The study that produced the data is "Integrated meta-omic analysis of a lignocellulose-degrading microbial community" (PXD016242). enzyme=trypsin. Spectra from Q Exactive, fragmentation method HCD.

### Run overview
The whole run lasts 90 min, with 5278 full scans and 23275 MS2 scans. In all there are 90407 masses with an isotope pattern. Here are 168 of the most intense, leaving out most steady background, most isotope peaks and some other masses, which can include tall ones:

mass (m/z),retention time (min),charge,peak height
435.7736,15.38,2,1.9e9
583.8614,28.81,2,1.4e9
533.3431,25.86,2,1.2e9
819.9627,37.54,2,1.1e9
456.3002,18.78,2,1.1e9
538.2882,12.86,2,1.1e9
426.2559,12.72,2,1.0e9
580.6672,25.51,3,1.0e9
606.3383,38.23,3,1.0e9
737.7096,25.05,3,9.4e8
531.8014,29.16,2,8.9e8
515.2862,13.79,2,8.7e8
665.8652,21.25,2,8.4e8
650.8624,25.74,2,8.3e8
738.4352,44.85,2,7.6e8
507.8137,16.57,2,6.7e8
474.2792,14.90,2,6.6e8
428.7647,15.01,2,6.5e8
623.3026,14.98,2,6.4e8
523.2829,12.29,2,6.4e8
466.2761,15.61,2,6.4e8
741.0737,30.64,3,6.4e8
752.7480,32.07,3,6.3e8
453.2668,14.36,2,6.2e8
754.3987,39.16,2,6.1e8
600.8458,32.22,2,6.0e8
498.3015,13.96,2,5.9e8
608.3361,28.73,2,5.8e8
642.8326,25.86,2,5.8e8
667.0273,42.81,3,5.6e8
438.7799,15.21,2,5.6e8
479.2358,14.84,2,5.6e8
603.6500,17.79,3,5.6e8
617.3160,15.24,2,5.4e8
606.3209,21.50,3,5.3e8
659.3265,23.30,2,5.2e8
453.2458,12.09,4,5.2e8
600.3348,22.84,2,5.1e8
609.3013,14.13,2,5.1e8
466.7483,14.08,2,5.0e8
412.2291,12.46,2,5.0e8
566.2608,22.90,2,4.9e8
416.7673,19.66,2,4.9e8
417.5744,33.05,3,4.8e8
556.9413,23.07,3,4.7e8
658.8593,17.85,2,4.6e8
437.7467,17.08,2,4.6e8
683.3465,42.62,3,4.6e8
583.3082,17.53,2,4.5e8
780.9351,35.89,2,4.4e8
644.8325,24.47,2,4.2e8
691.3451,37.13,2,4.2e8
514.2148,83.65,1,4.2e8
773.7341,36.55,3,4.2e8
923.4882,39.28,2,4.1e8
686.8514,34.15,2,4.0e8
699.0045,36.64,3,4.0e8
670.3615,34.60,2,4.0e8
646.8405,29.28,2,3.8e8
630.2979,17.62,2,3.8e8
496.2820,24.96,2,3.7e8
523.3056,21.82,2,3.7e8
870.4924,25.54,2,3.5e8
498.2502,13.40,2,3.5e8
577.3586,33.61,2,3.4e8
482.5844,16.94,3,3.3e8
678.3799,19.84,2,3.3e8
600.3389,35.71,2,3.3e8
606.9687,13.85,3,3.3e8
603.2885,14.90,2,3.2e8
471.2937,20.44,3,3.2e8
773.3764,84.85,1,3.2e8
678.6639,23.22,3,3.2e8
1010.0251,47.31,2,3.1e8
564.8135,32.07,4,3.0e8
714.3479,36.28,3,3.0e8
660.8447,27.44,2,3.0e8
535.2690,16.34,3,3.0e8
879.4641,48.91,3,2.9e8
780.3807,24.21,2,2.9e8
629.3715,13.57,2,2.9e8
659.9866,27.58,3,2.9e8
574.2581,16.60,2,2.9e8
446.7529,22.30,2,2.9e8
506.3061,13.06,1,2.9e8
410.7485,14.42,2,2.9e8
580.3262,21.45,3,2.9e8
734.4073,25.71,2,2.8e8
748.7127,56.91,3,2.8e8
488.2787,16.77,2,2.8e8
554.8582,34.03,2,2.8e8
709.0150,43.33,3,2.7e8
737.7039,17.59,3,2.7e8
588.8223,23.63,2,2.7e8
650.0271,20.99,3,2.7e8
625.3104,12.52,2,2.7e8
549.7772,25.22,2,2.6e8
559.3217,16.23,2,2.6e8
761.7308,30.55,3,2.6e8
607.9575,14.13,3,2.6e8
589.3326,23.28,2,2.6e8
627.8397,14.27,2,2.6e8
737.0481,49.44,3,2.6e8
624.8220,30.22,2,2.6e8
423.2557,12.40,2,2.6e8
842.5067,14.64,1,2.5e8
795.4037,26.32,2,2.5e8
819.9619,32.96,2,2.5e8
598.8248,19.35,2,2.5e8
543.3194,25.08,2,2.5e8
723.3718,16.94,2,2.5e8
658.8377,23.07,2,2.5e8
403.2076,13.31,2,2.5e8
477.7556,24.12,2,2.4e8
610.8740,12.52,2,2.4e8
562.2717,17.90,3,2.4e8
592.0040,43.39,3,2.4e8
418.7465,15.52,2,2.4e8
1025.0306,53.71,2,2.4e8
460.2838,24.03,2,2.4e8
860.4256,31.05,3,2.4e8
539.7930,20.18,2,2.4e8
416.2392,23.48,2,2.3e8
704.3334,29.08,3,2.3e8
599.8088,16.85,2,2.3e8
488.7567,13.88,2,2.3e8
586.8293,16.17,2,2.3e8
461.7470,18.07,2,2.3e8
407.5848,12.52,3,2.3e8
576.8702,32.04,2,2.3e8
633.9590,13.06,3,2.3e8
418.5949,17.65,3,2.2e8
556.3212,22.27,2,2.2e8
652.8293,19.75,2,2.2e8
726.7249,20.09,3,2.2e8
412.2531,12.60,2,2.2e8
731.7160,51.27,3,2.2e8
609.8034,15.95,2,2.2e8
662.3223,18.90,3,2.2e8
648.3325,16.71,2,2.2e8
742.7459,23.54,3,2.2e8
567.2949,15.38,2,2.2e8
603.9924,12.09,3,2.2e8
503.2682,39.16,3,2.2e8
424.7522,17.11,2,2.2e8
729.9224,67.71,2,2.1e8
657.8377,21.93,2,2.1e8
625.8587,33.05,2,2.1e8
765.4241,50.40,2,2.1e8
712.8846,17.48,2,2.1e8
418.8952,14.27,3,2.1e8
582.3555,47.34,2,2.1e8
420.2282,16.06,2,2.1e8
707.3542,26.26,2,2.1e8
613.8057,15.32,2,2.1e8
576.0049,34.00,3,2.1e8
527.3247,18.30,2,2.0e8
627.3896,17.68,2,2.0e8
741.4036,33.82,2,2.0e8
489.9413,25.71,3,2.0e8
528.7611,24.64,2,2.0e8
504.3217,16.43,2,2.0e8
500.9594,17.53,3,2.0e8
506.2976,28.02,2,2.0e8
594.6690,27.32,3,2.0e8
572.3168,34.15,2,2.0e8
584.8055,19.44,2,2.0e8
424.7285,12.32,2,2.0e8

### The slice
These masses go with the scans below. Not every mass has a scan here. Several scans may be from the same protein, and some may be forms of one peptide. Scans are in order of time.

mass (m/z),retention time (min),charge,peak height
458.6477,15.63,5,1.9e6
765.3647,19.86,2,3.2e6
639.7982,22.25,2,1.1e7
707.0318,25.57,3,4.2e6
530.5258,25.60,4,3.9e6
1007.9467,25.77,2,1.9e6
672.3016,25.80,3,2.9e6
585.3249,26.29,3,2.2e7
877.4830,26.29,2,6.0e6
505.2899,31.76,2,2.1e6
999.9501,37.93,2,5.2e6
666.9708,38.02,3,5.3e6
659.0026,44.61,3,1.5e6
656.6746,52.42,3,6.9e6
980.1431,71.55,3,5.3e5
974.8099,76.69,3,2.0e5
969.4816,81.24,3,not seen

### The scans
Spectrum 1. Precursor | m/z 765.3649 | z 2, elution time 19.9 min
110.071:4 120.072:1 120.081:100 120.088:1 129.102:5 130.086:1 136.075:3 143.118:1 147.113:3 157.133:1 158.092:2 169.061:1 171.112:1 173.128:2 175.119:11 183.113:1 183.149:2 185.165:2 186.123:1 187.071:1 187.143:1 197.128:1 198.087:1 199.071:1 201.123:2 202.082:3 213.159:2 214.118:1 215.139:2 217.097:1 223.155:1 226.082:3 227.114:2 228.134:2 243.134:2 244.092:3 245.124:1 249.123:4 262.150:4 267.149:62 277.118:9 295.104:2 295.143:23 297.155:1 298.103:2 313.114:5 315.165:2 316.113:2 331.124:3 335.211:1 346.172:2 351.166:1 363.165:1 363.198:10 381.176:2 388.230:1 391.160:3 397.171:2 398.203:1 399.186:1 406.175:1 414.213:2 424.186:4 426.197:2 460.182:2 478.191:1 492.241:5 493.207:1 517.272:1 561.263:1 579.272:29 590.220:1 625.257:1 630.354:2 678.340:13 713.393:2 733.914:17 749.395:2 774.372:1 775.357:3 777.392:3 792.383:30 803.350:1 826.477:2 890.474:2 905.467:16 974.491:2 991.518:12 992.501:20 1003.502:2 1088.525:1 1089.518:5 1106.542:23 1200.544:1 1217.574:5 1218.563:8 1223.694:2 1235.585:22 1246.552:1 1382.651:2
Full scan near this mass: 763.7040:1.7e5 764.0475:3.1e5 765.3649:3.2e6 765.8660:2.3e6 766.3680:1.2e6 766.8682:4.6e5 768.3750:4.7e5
Leading candidate: FFENSLNVSETSR (almost certain, 99%)
Protein: Transcriptional regulator CdaR (Cst_c03590, L7VPA1, Thermoclostridium stercorarium)
Fragment ions:
175.119  y1+
262.150  y2+
363.198  y3+
492.241  y4+
579.272  y5+
678.340  y6+
792.383  y7+
905.467  y8+
992.501  y9+
1106.542  y10+
1235.585  y11+
1382.651  y12+
295.143  b2+
424.186  b3+
625.257  b5+
158.092  y1-NH3+
245.124  y2-NH3+
346.172  y3-NH3+
561.263  y5-H2O+
774.372  y7-H2O+
775.357  y7-NH3+
974.491  y9-H2O+
1088.525  y10-H2O+
1089.518  y10-NH3+
1217.574  y11-H2O+
1218.563  y11-NH3+
406.175  b3-H2O+
267.149  a2+
173.128  internal SL-CO
183.113  internal SL-H2O
186.123  internal NV-CO
201.123  internal SL
202.082  internal NS
214.118  internal NV
226.082  internal EN-H2O
228.134  internal LN
244.092  internal EN
249.123  internal FE-CO
277.118  internal FE
297.155  internal NSL-H2O
313.114  internal ENS-H2O
315.165  internal NSL
331.124  internal ENS
391.160  internal FEN
478.191  internal FENS
120.081  F immonium

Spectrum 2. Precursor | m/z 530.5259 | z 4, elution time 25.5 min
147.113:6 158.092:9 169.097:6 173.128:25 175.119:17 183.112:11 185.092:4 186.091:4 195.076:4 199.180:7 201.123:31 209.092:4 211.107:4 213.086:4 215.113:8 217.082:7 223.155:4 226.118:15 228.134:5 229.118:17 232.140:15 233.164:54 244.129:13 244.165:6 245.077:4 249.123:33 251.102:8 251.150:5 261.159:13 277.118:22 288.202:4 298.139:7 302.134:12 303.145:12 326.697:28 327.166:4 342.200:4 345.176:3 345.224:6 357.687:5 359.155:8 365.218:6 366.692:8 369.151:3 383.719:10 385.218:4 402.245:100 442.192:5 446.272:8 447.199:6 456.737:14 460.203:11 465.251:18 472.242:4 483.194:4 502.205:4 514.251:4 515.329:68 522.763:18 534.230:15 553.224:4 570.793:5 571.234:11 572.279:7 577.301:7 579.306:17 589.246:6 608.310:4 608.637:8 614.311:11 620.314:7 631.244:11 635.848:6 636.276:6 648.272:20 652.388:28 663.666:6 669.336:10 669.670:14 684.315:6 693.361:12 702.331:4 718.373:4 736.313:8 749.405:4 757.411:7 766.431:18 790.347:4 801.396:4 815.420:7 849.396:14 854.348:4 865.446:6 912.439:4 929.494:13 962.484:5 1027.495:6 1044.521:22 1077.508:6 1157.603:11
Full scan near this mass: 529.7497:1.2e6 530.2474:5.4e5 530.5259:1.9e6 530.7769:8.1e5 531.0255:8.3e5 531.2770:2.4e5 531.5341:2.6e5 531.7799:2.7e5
Leading candidate: IFETDKDIIDYNHLGIGR (almost certain, 99%)
Protein: Transcriptional regulator CdaR (Cst_c03590, L7VPA1, Thermoclostridium stercorarium)
Fragment ions:
175.119  y1+
232.140  y2+
345.224  y3+
402.245  y4+
515.329  y5+
652.388  y6+
326.697  y6++
766.431  y7+
383.719  y7++
929.494  y8+
465.251  y8++
1044.521  y9+
522.763  y9++
1157.603  y10+
579.306  y10++
635.848  y11++
693.361  y12++
757.411  y13++
865.446  y15++
577.301  y15+++
620.314  y16+++
669.336  y17+++
261.159  b2+
849.396  b7+
962.484  b8+
158.092  y1-NH3+
215.113  y2-NH3+
385.218  y4-NH3+
749.405  y7-NH3+
456.737  y8-NH3++
1027.495  y9-NH3+
514.251  y9-NH3++
570.793  y10-NH3++
233.164  a2+
201.123  internal DI-CO
217.082  internal TD
223.155  internal HL-CO
228.134  internal GIG
229.118  internal DI
244.129  internal DK
249.123  internal FE-CO
251.150  internal HL
277.118  internal FE
327.166  internal TDK-H2O
342.200  internal DII
345.176  internal TDK
359.155  internal DKD
460.203  internal TDKD
472.242  internal DKDI
669.670  y17+++ 13C

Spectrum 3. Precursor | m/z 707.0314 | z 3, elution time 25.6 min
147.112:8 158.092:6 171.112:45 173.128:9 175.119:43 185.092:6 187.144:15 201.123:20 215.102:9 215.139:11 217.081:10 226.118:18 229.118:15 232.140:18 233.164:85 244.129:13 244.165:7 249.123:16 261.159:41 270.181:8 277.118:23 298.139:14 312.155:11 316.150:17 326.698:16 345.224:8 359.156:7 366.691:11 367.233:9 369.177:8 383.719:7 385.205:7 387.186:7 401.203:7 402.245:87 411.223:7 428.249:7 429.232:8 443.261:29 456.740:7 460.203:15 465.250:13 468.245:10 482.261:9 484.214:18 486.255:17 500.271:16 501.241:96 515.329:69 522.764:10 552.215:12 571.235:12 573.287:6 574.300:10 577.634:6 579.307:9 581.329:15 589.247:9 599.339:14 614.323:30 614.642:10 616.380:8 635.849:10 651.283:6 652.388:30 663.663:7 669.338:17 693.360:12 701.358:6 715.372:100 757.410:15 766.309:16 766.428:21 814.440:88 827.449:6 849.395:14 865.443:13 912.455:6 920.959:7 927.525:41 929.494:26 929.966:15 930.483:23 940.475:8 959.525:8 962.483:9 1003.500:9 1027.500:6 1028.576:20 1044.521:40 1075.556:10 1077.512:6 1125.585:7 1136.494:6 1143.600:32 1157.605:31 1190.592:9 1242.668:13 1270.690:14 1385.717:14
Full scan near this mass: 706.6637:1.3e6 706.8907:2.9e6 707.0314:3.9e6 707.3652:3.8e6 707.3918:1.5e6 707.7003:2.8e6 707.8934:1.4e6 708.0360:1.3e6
Same neutral mass as scan 2, in a different charge state and at about the same time. Recurring here: that scan's y9++, y10+, y10++, y11++, y12++, y13++, y15++ and y17+++.
Leading candidate: IFETDKDIIDYNHLGIGR (almost certain, 99%)
Protein: Transcriptional regulator CdaR (Cst_c03590, L7VPA1, Thermoclostridium stercorarium)
Fragment ions:
175.119  y1+
232.140  y2+
345.224  y3+
402.245  y4+
515.329  y5+
652.388  y6+
326.698  y6++
766.428  y7+
383.719  y7++
929.494  y8+
465.250  y8++
1044.521  y9+
522.764  y9++
1157.605  y10+
579.307  y10++
1270.690  y11+
635.849  y11++
1385.717  y12+
693.360  y12++
757.410  y13++
865.443  y15++
929.966  y16++
1003.500  y17++
669.338  y17+++
261.159  b2+
849.395  b7+
962.483  b8+
1075.556  b9+
1190.592  b10+
158.092  y1-NH3+
456.740  y8-NH3++
1027.500  y9-NH3+
920.959  y16-H2O++
233.164  a2+
701.358  parent-NH3+++
201.123  internal DI-CO
217.081  internal TD
229.118  internal DI
244.129  internal DK
249.123  internal FE-CO
277.118  internal FE
359.156  internal DKD
460.203  internal TDKD
Probably co-isolated: AVVDTLVTIPNDR, 2+, precursor 706.89. Ions: b2+ 171.112, b3+ 270.181, b4+ 385.205, b5+ 486.255, y4+ 501.241, b6+ 599.339, y5+ 614.323, y6+ 715.372, y7+ 814.440, y8+ 927.525, y9+ 1028.576, y10+ 1143.600, y11+ 1242.668

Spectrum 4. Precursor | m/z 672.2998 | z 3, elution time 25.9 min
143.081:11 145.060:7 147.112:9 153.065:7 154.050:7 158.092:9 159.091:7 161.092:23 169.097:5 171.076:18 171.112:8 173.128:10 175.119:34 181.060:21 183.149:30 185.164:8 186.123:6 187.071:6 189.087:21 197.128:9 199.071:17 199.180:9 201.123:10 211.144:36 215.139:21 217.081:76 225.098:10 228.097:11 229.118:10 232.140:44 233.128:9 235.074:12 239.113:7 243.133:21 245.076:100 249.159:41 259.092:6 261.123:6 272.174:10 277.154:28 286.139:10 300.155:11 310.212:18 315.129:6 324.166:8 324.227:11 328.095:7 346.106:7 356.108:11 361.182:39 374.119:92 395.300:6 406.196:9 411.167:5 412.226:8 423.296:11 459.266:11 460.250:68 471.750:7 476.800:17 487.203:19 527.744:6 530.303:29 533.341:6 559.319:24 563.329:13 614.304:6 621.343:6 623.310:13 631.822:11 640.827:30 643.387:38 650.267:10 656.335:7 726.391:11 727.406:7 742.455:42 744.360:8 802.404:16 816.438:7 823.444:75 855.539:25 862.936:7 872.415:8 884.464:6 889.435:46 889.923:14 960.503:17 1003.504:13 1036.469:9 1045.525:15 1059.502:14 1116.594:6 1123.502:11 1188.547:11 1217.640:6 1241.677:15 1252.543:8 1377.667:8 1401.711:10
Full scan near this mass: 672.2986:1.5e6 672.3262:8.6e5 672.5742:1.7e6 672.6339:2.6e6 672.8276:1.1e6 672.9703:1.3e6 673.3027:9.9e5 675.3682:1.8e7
Leading candidate: DEEIYLESM[Oxidation]SENVVEGR (almost certain, 99%)
Protein: ABC transporter related protein (Cthe_1862, A3DGK4, Acetivibrio thermocellus)
Fragment ions:
175.119  y1+
232.140  y2+
361.182  y3+
460.250  y4+
559.319  y5+
802.404  y7+
889.435  y8+
1036.469  y9+
1123.502  y10+
1252.543  y11+
245.076  b2+
374.119  b3+
487.203  b4+
650.267  b5+
158.092  y1-NH3+
656.335  y6-NH3+
872.415  y8-NH3+
1059.502  y10-CH4SO+
1188.547  y11-CH4SO+
356.108  b3-H2O+
217.081  a2+
286.139  internal VEG
406.196  internal EIY

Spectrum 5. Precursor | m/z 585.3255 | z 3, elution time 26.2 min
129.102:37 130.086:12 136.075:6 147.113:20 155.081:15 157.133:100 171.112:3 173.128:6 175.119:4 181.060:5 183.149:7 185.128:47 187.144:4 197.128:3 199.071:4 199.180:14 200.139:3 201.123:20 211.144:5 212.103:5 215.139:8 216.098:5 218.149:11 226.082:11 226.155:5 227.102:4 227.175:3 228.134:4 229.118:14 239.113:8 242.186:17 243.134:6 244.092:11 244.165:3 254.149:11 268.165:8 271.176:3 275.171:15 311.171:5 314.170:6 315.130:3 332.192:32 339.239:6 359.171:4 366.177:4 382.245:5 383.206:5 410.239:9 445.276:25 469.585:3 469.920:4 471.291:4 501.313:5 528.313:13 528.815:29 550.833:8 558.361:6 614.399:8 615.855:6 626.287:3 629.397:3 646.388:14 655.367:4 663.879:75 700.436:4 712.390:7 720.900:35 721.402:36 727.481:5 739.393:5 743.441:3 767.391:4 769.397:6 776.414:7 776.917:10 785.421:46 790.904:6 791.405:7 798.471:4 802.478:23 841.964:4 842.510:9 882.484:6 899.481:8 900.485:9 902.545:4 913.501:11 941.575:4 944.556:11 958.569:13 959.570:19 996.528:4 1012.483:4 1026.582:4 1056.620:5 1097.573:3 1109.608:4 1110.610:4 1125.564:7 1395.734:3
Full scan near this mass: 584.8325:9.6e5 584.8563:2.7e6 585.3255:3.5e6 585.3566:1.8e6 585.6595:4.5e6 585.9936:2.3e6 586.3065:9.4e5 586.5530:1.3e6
Leading candidate: ALENPERPFAAILGGAK (more likely than not, 75%)
Fragment ions:
147.113  y1+
218.149  y2+
275.171  y3+
332.192  y4+
445.276  y5+
558.361  y6+
629.397  y7+
700.436  y8+
944.556  y10+
550.833  y11++
663.879  y13++
720.900  y14++
785.421  y15++
841.964  y16++
185.128  b2+
314.170  b3+
1125.564  b10+
129.102  y1-H2O+
130.086  y1-NH3+
200.139  y2-H2O+
201.123  y2-NH3+
655.367  y13-NH3++
712.390  y14-NH3++
776.414  y15-H2O++
157.133  a2+
1097.573  a10+
171.112  internal LG
199.180  internal IL-CO
212.103  internal NP
215.139  internal LE-CO
216.098  internal EN-CO
226.082  internal EN-H2O
227.102  internal PE
227.175  internal IL
228.134  internal LGG
243.134  internal LE
244.092  internal EN
383.206  internal PER
721.402  y14++ 13C
776.917  y15-H2O++ 13C

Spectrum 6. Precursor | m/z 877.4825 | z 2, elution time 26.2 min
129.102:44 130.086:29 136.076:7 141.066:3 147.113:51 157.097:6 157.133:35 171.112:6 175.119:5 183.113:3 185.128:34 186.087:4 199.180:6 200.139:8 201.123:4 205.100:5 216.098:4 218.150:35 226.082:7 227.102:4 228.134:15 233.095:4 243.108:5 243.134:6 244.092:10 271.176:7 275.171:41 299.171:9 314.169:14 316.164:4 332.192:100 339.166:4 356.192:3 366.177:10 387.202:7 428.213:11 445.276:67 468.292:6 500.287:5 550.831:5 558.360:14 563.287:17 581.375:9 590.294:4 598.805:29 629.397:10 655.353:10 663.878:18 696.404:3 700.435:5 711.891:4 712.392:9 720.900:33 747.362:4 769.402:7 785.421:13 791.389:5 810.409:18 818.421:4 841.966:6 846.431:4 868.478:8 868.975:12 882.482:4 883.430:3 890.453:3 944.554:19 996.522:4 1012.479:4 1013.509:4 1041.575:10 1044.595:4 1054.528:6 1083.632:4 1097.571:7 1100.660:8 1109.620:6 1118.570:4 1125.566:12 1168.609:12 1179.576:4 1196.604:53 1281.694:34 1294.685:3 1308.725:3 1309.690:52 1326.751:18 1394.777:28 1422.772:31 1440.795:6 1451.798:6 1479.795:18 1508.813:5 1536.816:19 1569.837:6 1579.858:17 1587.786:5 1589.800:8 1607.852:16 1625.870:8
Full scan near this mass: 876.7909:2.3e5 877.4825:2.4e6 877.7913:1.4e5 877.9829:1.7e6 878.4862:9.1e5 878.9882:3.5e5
Leading candidate: ALENPERPFAAILGGAK (more likely than not, 75%)
Fragment ions:
147.113  y1+
218.150  y2+
275.171  y3+
332.192  y4+
445.276  y5+
558.360  y6+
629.397  y7+
700.435  y8+
944.554  y10+
1100.660  y11+
550.831  y11++
1326.751  y13+
663.878  y13++
1440.795  y14+
720.900  y14++
1569.837  y15+
785.421  y15++
841.966  y16++
185.128  b2+
314.169  b3+
428.213  b4+
810.409  b7+
1054.528  b9+
1125.566  b10+
563.287  b10++
1196.604  b11+
598.805  b11++
1309.690  b12+
655.353  b12++
1422.772  b13+
711.891  b13++
1479.795  b14+
1536.816  b15+
1607.852  b16+
129.102  y1-H2O+
130.086  y1-NH3+
200.139  y2-H2O+
201.123  y2-NH3+
1083.632  y11-NH3+
712.392  y14-NH3++
1179.576  b11-NH3+
590.294  b11-NH3++
157.133  a2+
1097.571  a10+
1168.609  a11+
1281.694  a12+
1394.777  a13+
1451.798  a14+
1508.813  a15+
1579.858  a16+
868.478  parent-H2O++
868.975  parent-NH3++
171.112  internal LG
186.087  internal GGA
216.098  internal EN-CO
226.082  internal EN-H2O
227.102  internal PE
228.134  internal LGG
243.134  internal LE
244.092  internal EN
299.171  internal LGGA
316.164  internal PFA
387.202  internal PFAA
500.287  internal PFAAI

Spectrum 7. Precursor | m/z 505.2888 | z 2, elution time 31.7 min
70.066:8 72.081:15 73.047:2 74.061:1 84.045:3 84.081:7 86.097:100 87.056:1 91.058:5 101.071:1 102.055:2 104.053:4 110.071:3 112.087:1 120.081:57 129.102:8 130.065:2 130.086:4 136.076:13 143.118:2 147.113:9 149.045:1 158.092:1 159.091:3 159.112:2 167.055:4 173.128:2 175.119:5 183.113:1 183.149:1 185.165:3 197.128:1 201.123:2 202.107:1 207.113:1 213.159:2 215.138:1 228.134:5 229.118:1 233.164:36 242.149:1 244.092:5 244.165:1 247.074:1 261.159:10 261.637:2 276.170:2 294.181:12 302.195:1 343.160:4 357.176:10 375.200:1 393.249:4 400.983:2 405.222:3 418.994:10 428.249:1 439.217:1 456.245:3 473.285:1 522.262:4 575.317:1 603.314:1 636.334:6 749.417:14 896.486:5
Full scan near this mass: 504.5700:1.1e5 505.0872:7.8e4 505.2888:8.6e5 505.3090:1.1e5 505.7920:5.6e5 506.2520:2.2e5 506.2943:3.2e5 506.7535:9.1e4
Leading candidate: LFLNEVFK (almost certain, 99%)
Protein: Transcriptional regulator CdaR (Cst_c03590, L7VPA1, Thermoclostridium stercorarium)
Fragment ions:
147.113  y1+
294.181  y2+
393.249  y3+
636.334  y5+
749.417  y6+
896.486  y7+
261.159  b2+
129.102  y1-H2O+
130.086  y1-NH3+
276.170  y2-H2O+
233.164  a2+
201.123  internal EV-CO
228.134  internal LN
229.118  internal EV
244.092  internal NE
343.160  internal NEV
357.176  internal LNE
375.200  internal FLN
456.245  internal LNEV
72.081  V immonium
84.045  E-H2O immonium
84.081  K-NH3 immonium
86.097  L/I immonium
87.056  N immonium
102.055  E immonium
120.081  F immonium

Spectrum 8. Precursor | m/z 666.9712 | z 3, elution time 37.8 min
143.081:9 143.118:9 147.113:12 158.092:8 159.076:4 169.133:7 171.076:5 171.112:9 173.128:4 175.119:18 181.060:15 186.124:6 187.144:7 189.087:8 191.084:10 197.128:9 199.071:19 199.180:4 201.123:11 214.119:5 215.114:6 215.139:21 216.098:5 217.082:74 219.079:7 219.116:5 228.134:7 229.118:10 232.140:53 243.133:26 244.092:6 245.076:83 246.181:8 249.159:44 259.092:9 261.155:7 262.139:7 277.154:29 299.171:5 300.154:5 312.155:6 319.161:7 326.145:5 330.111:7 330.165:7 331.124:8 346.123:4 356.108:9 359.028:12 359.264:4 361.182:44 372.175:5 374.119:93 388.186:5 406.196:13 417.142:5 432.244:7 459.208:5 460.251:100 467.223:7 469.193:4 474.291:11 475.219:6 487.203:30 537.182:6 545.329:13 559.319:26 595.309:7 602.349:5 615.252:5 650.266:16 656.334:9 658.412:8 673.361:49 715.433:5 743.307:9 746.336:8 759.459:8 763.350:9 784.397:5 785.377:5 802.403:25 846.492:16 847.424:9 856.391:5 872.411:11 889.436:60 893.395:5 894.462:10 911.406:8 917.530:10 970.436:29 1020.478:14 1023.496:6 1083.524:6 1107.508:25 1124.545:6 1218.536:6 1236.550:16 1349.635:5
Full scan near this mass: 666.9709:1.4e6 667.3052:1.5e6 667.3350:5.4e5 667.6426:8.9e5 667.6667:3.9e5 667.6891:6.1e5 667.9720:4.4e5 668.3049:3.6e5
Relative to scan 4, the neutral mass is about 15.99 Da lighter. The peaks in common include scan 4's b5+, y1+, y2+, y3+, y4+, y5+, y7+ and y8+. Moved by the same mass: scan 4's y9+ to 1020.478, y10+ to 1107.508, y11+ to 1236.550.
Leading candidate: DEEIYLESMSENVVEGR (almost certain, 99%)
Protein: ABC transporter related protein (Cthe_1862, A3DGK4, Acetivibrio thermocellus)
Fragment ions:
175.119  y1+
232.140  y2+
361.182  y3+
460.251  y4+
559.319  y5+
673.361  y6+
802.403  y7+
889.436  y8+
1020.478  y9+
1107.508  y10+
1236.550  y11+
1349.635  y12+
245.076  b2+
374.119  b3+
487.203  b4+
650.266  b5+
763.350  b6+
158.092  y1-NH3+
215.114  y2-NH3+
656.334  y6-NH3+
784.397  y7-H2O+
785.377  y7-NH3+
872.411  y8-NH3+
1218.536  y11-H2O+
356.108  b3-H2O+
469.193  b4-H2O+
217.082  a2+
346.123  a3+
459.208  a4+
186.124  internal NV-CO
191.084  internal SM-CO
201.123  internal VE-CO
214.119  internal NV
215.139  internal EI-CO
216.098  internal EN-CO
219.079  internal SM
229.118  internal VE
243.133  internal EI
244.092  internal EN
249.159  internal IY-CO
259.092  internal EE
277.154  internal IY
312.155  internal LES-H2O
330.165  internal LES
331.124  internal SEN
372.175  internal EEI
388.186  internal EIY-H2O
406.196  internal EIY

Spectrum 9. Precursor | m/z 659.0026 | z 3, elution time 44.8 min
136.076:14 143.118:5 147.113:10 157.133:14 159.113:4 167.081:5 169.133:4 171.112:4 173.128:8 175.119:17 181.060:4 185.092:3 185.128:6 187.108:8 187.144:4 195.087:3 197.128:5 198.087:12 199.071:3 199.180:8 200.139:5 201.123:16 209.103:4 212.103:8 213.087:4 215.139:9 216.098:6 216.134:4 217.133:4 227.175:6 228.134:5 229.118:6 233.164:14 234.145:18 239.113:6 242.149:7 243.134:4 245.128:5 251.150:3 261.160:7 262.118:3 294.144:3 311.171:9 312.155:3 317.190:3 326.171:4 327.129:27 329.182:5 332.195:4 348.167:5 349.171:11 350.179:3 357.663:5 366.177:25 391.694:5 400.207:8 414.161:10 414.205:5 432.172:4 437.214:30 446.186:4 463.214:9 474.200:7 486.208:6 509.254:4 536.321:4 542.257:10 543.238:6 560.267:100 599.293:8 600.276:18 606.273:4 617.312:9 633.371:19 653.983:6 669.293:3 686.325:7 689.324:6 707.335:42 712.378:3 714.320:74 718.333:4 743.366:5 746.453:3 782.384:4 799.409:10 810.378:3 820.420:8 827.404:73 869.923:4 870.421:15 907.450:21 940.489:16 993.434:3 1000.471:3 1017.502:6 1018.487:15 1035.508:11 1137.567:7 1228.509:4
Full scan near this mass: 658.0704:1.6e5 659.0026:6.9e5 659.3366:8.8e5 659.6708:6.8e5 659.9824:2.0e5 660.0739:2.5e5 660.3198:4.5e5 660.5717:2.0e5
Leading candidate: DIHAYNIIQSLFPNDSK (almost certain, 99%)
Protein: Transcriptional regulator CdaR (Cst_c03590, L7VPA1, Thermoclostridium stercorarium)
Fragment ions:
147.113  y1+
234.145  y2+
349.171  y3+
463.214  y4+
560.267  y5+
707.335  y6+
820.420  y7+
907.450  y8+
1035.508  y9+
229.118  b2+
366.177  b3+
437.214  b4+
600.276  b5+
714.320  b6+
357.663  b6++
827.404  b7+
414.205  b7++
940.489  b8+
216.134  y2-H2O+
446.186  y4-NH3+
542.257  y5-H2O+
543.238  y5-NH3+
689.324  y6-H2O+
1017.502  y9-H2O+
1018.487  y9-NH3+
509.254  y9-H2O++
348.167  b3-H2O+
810.378  b7-NH3+
1137.567  b10-H2O+
201.123  a2+
686.325  a6+
799.409  a7+
198.087  internal QS-H2O
199.180  internal II-CO
200.139  internal NI-CO
209.103  internal HA
212.103  internal PN
216.098  internal QS
217.133  internal FP-CO
227.175  internal II
228.134  internal NI
233.164  internal LF-CO
242.149  internal IQ
245.128  internal FP
251.150  internal IH
261.160  internal LF
311.171  internal IQS-H2O
327.129  internal PND
329.182  internal IQS
414.161  internal PNDS
474.200  internal FPND
486.208  internal HAYN
136.076  Y immonium

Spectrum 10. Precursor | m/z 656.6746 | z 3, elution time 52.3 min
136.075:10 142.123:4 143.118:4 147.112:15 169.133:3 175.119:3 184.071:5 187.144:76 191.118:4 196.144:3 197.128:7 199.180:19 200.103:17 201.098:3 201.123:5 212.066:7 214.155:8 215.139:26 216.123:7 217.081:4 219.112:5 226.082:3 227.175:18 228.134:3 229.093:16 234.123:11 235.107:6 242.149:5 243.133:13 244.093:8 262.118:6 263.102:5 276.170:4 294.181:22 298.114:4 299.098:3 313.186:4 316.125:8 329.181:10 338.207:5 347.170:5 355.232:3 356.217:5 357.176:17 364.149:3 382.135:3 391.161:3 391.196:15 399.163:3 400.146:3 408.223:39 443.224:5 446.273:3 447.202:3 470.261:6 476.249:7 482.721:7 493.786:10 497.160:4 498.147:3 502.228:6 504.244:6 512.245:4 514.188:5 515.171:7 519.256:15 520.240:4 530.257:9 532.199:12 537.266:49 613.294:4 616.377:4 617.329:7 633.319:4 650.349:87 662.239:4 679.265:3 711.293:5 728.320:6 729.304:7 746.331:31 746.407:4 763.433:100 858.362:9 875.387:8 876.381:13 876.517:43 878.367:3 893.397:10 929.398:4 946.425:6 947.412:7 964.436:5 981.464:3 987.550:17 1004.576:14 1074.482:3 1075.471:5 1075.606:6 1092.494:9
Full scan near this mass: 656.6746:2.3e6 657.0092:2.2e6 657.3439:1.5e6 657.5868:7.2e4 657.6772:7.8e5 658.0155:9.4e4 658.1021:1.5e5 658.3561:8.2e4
Leading candidate: unidentified

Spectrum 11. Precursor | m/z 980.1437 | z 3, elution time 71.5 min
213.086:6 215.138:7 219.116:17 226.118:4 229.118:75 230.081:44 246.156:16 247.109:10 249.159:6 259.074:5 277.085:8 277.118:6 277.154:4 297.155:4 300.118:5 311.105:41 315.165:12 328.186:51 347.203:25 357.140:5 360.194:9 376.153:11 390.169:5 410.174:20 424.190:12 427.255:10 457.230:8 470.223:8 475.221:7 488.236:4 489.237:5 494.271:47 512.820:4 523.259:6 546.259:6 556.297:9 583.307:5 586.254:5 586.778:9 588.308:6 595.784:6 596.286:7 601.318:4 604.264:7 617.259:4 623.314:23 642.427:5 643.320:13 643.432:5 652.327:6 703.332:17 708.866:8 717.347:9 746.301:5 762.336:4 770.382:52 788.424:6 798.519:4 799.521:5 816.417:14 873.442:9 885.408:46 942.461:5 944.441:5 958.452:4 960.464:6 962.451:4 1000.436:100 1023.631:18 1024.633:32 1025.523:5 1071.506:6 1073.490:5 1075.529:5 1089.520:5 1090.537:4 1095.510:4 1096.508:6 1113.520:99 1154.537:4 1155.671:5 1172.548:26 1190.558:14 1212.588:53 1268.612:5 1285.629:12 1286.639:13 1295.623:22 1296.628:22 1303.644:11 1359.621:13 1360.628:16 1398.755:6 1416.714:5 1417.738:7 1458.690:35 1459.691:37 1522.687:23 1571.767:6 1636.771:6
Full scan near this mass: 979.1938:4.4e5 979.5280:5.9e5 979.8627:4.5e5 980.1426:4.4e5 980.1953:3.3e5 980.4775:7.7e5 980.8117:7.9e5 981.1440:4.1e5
Leading candidate: VEVVEM[Oxidation]LGSETLIYM[Oxidation]VIDDFEFTAR (almost certain, 99%)
Protein: ABC transporter related protein (Cthe_1862, A3DGK4, Acetivibrio thermocellus)
Fragment ions:
246.156  y2+
347.203  y3+
494.271  y4+
623.314  y5+
770.382  y6+
885.408  y7+
1000.436  y8+
1113.520  y9+
1212.588  y10+
1359.621  y11+
1522.687  y12+
229.118  b2+
328.186  b3+
427.255  b4+
556.297  b5+
703.332  b6+
816.417  b7+
873.442  b8+
960.464  b9+
1089.520  b10+
1190.558  b11+
1303.644  b12+
1416.714  b13+
1095.510  y9-H2O+
1295.623  y11-CH4SO+
1458.690  y12-CH4SO+
1571.767  y13-CH4SO+
942.461  b9-H2O+
1071.506  b10-H2O+
1172.548  b11-H2O+
1285.629  b12-H2O+
788.424  a7+
215.138  internal TL
219.116  internal M[Oxidation]V-CO
247.109  internal M[Oxidation]V
249.159  internal IY-CO
259.074  internal EM[Oxidation]-H2O
277.085  internal EM[Oxidation]
277.118  internal FE
277.154  internal IY
311.105  internal YM[Oxidation]
360.194  internal M[Oxidation]VI
376.153  internal VEM[Oxidation]
390.169  internal EM[Oxidation]L
410.174  internal YM[Oxidation]V
424.190  internal IYM[Oxidation]
457.230  internal EVVE
475.221  internal VVEM[Oxidation]
489.237  internal VEM[Oxidation]L
523.259  internal IYM[Oxidation]V
1286.639  b12-H2O+ 13C
1296.628  y11-CH4SO+ 13C
1360.628  y11+ 13C
1459.691  y12-CH4SO+ 13C

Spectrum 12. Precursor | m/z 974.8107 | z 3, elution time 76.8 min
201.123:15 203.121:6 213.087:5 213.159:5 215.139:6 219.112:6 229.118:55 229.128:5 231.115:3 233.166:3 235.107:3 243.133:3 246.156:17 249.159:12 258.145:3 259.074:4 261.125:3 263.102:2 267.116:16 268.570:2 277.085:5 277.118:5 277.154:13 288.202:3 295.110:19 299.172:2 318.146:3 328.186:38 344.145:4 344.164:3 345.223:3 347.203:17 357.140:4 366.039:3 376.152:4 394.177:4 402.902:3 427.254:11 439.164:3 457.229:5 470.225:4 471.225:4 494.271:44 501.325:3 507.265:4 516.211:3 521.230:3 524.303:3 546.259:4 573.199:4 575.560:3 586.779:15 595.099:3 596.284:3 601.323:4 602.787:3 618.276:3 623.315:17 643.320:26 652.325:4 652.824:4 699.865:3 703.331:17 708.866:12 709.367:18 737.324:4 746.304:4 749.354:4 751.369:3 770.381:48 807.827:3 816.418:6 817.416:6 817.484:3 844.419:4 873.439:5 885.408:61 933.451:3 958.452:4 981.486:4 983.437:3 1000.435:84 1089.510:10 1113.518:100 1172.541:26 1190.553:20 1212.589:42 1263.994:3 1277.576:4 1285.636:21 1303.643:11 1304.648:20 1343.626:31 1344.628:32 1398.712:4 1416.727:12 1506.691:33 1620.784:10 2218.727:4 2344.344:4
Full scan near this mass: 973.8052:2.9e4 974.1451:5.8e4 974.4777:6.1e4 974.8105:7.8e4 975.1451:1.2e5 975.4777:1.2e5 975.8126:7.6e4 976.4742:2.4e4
Compared with scan 11, this peptide measures about 16.00 Da lighter. Shared peaks include scan 11's y3+, y4+, y5+, y6+, y7+, y8+, y9+ and y10+. Moved by the same mass: that scan's y11+ to 1343.626, y12+ to 1506.691.
Leading candidate: VEVVEM[Oxidation]LGSETLIYMVIDDFEFTAR (almost certain, 99%)
Protein: ABC transporter related protein (Cthe_1862, A3DGK4, Acetivibrio thermocellus)
Fragment ions:
246.156  y2+
347.203  y3+
494.271  y4+
623.315  y5+
770.381  y6+
885.408  y7+
1000.435  y8+
1113.518  y9+
1212.589  y10+
1343.626  y11+
1506.691  y12+
229.118  b2+
328.186  b3+
427.254  b4+
703.331  b6+
816.418  b7+
873.439  b8+
1089.510  b10+
1190.553  b11+
1303.643  b12+
1416.727  b13+
229.128  y2-NH3+
1172.541  b11-H2O+
1285.636  b12-H2O+
1398.712  b13-H2O+
201.123  a2+
203.121  internal MV-CO
213.159  internal VI
215.139  internal TL
231.115  internal MV
235.107  internal DF-CO
249.159  internal IY-CO
258.145  internal LGS
259.074  internal EM[Oxidation]-H2O
261.125  internal M[Oxidation]L
263.102  internal DF
267.116  internal YM-CO
277.085  internal EM[Oxidation]
277.118  internal FE
277.154  internal IY
295.110  internal YM
318.146  internal M[Oxidation]LG
344.145  internal IDD
376.152  internal VEM[Oxidation]
394.177  internal YMV
457.229  internal EVVE
507.265  internal IYMV
1344.628  y11+ 13C

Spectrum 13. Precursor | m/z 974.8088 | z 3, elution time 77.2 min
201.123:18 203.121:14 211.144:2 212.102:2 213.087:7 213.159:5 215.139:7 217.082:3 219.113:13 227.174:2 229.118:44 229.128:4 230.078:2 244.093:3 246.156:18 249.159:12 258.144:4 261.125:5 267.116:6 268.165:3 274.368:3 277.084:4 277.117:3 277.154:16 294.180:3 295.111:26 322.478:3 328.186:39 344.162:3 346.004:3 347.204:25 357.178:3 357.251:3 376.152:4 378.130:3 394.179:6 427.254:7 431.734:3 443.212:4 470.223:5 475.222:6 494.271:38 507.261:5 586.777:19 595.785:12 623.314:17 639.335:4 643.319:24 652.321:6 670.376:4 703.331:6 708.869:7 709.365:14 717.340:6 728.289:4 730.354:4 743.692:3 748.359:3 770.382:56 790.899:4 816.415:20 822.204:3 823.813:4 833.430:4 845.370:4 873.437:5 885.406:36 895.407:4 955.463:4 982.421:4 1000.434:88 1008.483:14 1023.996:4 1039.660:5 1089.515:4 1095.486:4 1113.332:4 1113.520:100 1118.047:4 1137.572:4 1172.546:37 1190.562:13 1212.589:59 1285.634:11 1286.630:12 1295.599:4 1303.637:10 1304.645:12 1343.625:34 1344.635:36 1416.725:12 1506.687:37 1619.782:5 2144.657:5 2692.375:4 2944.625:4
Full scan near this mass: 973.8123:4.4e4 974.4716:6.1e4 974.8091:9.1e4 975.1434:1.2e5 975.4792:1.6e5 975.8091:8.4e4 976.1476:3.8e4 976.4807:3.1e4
The same precursor as scan 12 and at about the same time. Shared peaks include scan 12's y5+, y6+, y7+, y8+, y9+, y10+, y11+ and y12+.
Leading candidate: VEVVEM[Oxidation]LGSETLIYMVIDDFEFTAR (almost certain, 99%)
Protein: ABC transporter related protein (Cthe_1862, A3DGK4, Acetivibrio thermocellus)
Fragment ions:
246.156  y2+
347.204  y3+
494.271  y4+
623.314  y5+
770.382  y6+
885.406  y7+
443.212  y7++
1000.434  y8+
1113.520  y9+
1212.589  y10+
1343.625  y11+
1506.687  y12+
1619.782  y13+
229.118  b2+
328.186  b3+
427.254  b4+
703.331  b6+
816.415  b7+
873.437  b8+
1089.515  b10+
1190.562  b11+
1303.637  b12+
1416.725  b13+
229.128  y2-NH3+
982.421  y8-H2O+
639.335  b6-CH4SO+
1172.546  b11-H2O+
1285.634  b12-H2O+
201.123  a2+
213.159  internal VI
215.139  internal TL
217.082  internal SE
227.174  internal LI
249.159  internal IY-CO
258.144  internal LGS
261.125  internal M[Oxidation]L
267.116  internal YM-CO
277.084  internal EM[Oxidation]
277.117  internal FE
277.154  internal IY
295.111  internal YM
376.152  internal VEM[Oxidation]
378.130  internal DDF
394.179  internal YMV
475.222  internal VVEM[Oxidation]
507.261  internal IYMV
1286.630  b12-H2O+ 13C
1304.645  b12+ 13C
1344.635  y11+ 13C

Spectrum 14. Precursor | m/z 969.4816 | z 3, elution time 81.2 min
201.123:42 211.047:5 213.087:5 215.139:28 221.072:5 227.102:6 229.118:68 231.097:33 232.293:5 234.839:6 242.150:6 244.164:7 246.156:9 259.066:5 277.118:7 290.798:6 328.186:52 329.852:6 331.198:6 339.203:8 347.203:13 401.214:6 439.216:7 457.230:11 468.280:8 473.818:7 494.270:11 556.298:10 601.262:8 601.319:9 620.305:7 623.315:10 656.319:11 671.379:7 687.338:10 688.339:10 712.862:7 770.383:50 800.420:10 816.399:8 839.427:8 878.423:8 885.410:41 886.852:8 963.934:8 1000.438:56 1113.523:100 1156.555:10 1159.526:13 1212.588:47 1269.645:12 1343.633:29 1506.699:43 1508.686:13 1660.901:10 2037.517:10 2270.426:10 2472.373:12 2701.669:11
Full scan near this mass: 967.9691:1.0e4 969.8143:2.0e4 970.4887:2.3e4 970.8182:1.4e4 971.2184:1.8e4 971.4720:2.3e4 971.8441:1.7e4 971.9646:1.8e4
Compared with scan 13, this peptide measures about 15.98 Da lighter. Recurring here: scan 13's y5+, y6+, y7+, y8+, y9+, y10+, y11+ and y12+. Shifted by that mass: scan 13's b6+ to 687.338, b7+ to 800.420.
Leading candidate: VEVVEMLGSETLIYMVIDDFEFTAR (almost certain, 99%)
Protein: ABC transporter related protein (Cthe_1862, A3DGK4, Acetivibrio thermocellus)
Fragment ions:
246.156  y2+
347.203  y3+
494.270  y4+
623.315  y5+
770.383  y6+
885.410  y7+
1000.438  y8+
1113.523  y9+
1212.588  y10+
1343.633  y11+
1506.699  y12+
229.118  b2+
328.186  b3+
556.298  b5+
687.338  b6+
800.420  b7+
839.427  b8-H2O+
1156.555  b11-H2O+
1269.645  b12-H2O+
201.123  a2+
213.087  internal ET-H2O
215.139  internal TL
231.097  internal ET
277.118  internal FE
457.230  internal EVVE

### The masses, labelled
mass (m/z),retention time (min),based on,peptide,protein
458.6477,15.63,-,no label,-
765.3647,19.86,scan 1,FFENSLNVSETSR,Transcriptional regulator CdaR (L7VPA1)
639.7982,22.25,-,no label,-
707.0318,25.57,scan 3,IFETDKDIIDYNHLGIGR,Transcriptional regulator CdaR (L7VPA1)
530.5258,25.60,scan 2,IFETDKDIIDYNHLGIGR,Transcriptional regulator CdaR (L7VPA1)
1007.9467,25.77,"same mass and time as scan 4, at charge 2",DEEIYLESM[Oxidation]SENVVEGR,ABC transporter related protein (A3DGK4)
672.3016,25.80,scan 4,DEEIYLESM[Oxidation]SENVVEGR,ABC transporter related protein (A3DGK4)
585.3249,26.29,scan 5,ALENPERPFAAILGGAK (uncertain),-
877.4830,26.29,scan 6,ALENPERPFAAILGGAK (uncertain),-
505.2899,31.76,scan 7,LFLNEVFK,Transcriptional regulator CdaR (L7VPA1)
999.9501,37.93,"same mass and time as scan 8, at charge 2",DEEIYLESMSENVVEGR,ABC transporter related protein (A3DGK4)
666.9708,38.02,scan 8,DEEIYLESMSENVVEGR,ABC transporter related protein (A3DGK4)
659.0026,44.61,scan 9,DIHAYNIIQSLFPNDSK,Transcriptional regulator CdaR (L7VPA1)
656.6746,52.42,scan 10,no label,-
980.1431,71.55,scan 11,VEVVEM[Oxidation]LGSETLIYM[Oxidation]VIDDFEFTAR,ABC transporter related protein (A3DGK4)
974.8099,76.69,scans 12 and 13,VEVVEM[Oxidation]LGSETLIYMVIDDFEFTAR,ABC transporter related protein (A3DGK4)
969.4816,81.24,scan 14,VEVVEMLGSETLIYMVIDDFEFTAR,ABC transporter related protein (A3DGK4)

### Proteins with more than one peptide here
- Scans 1, 2, 3, 7 and 9: 4 peptides of Transcriptional regulator CdaR (Cst_c03590, L7VPA1, Thermoclostridium stercorarium). These scans cover residues 155-171, 246-263, 275-282 and 300-312 of its 360 residues.
- Scans 4, 8, 11, 12, 13 and 14: 2 peptides of ABC transporter related protein (Cthe_1862, A3DGK4, Acetivibrio thermocellus). These scans cover residues 294-335 of its 370 residues.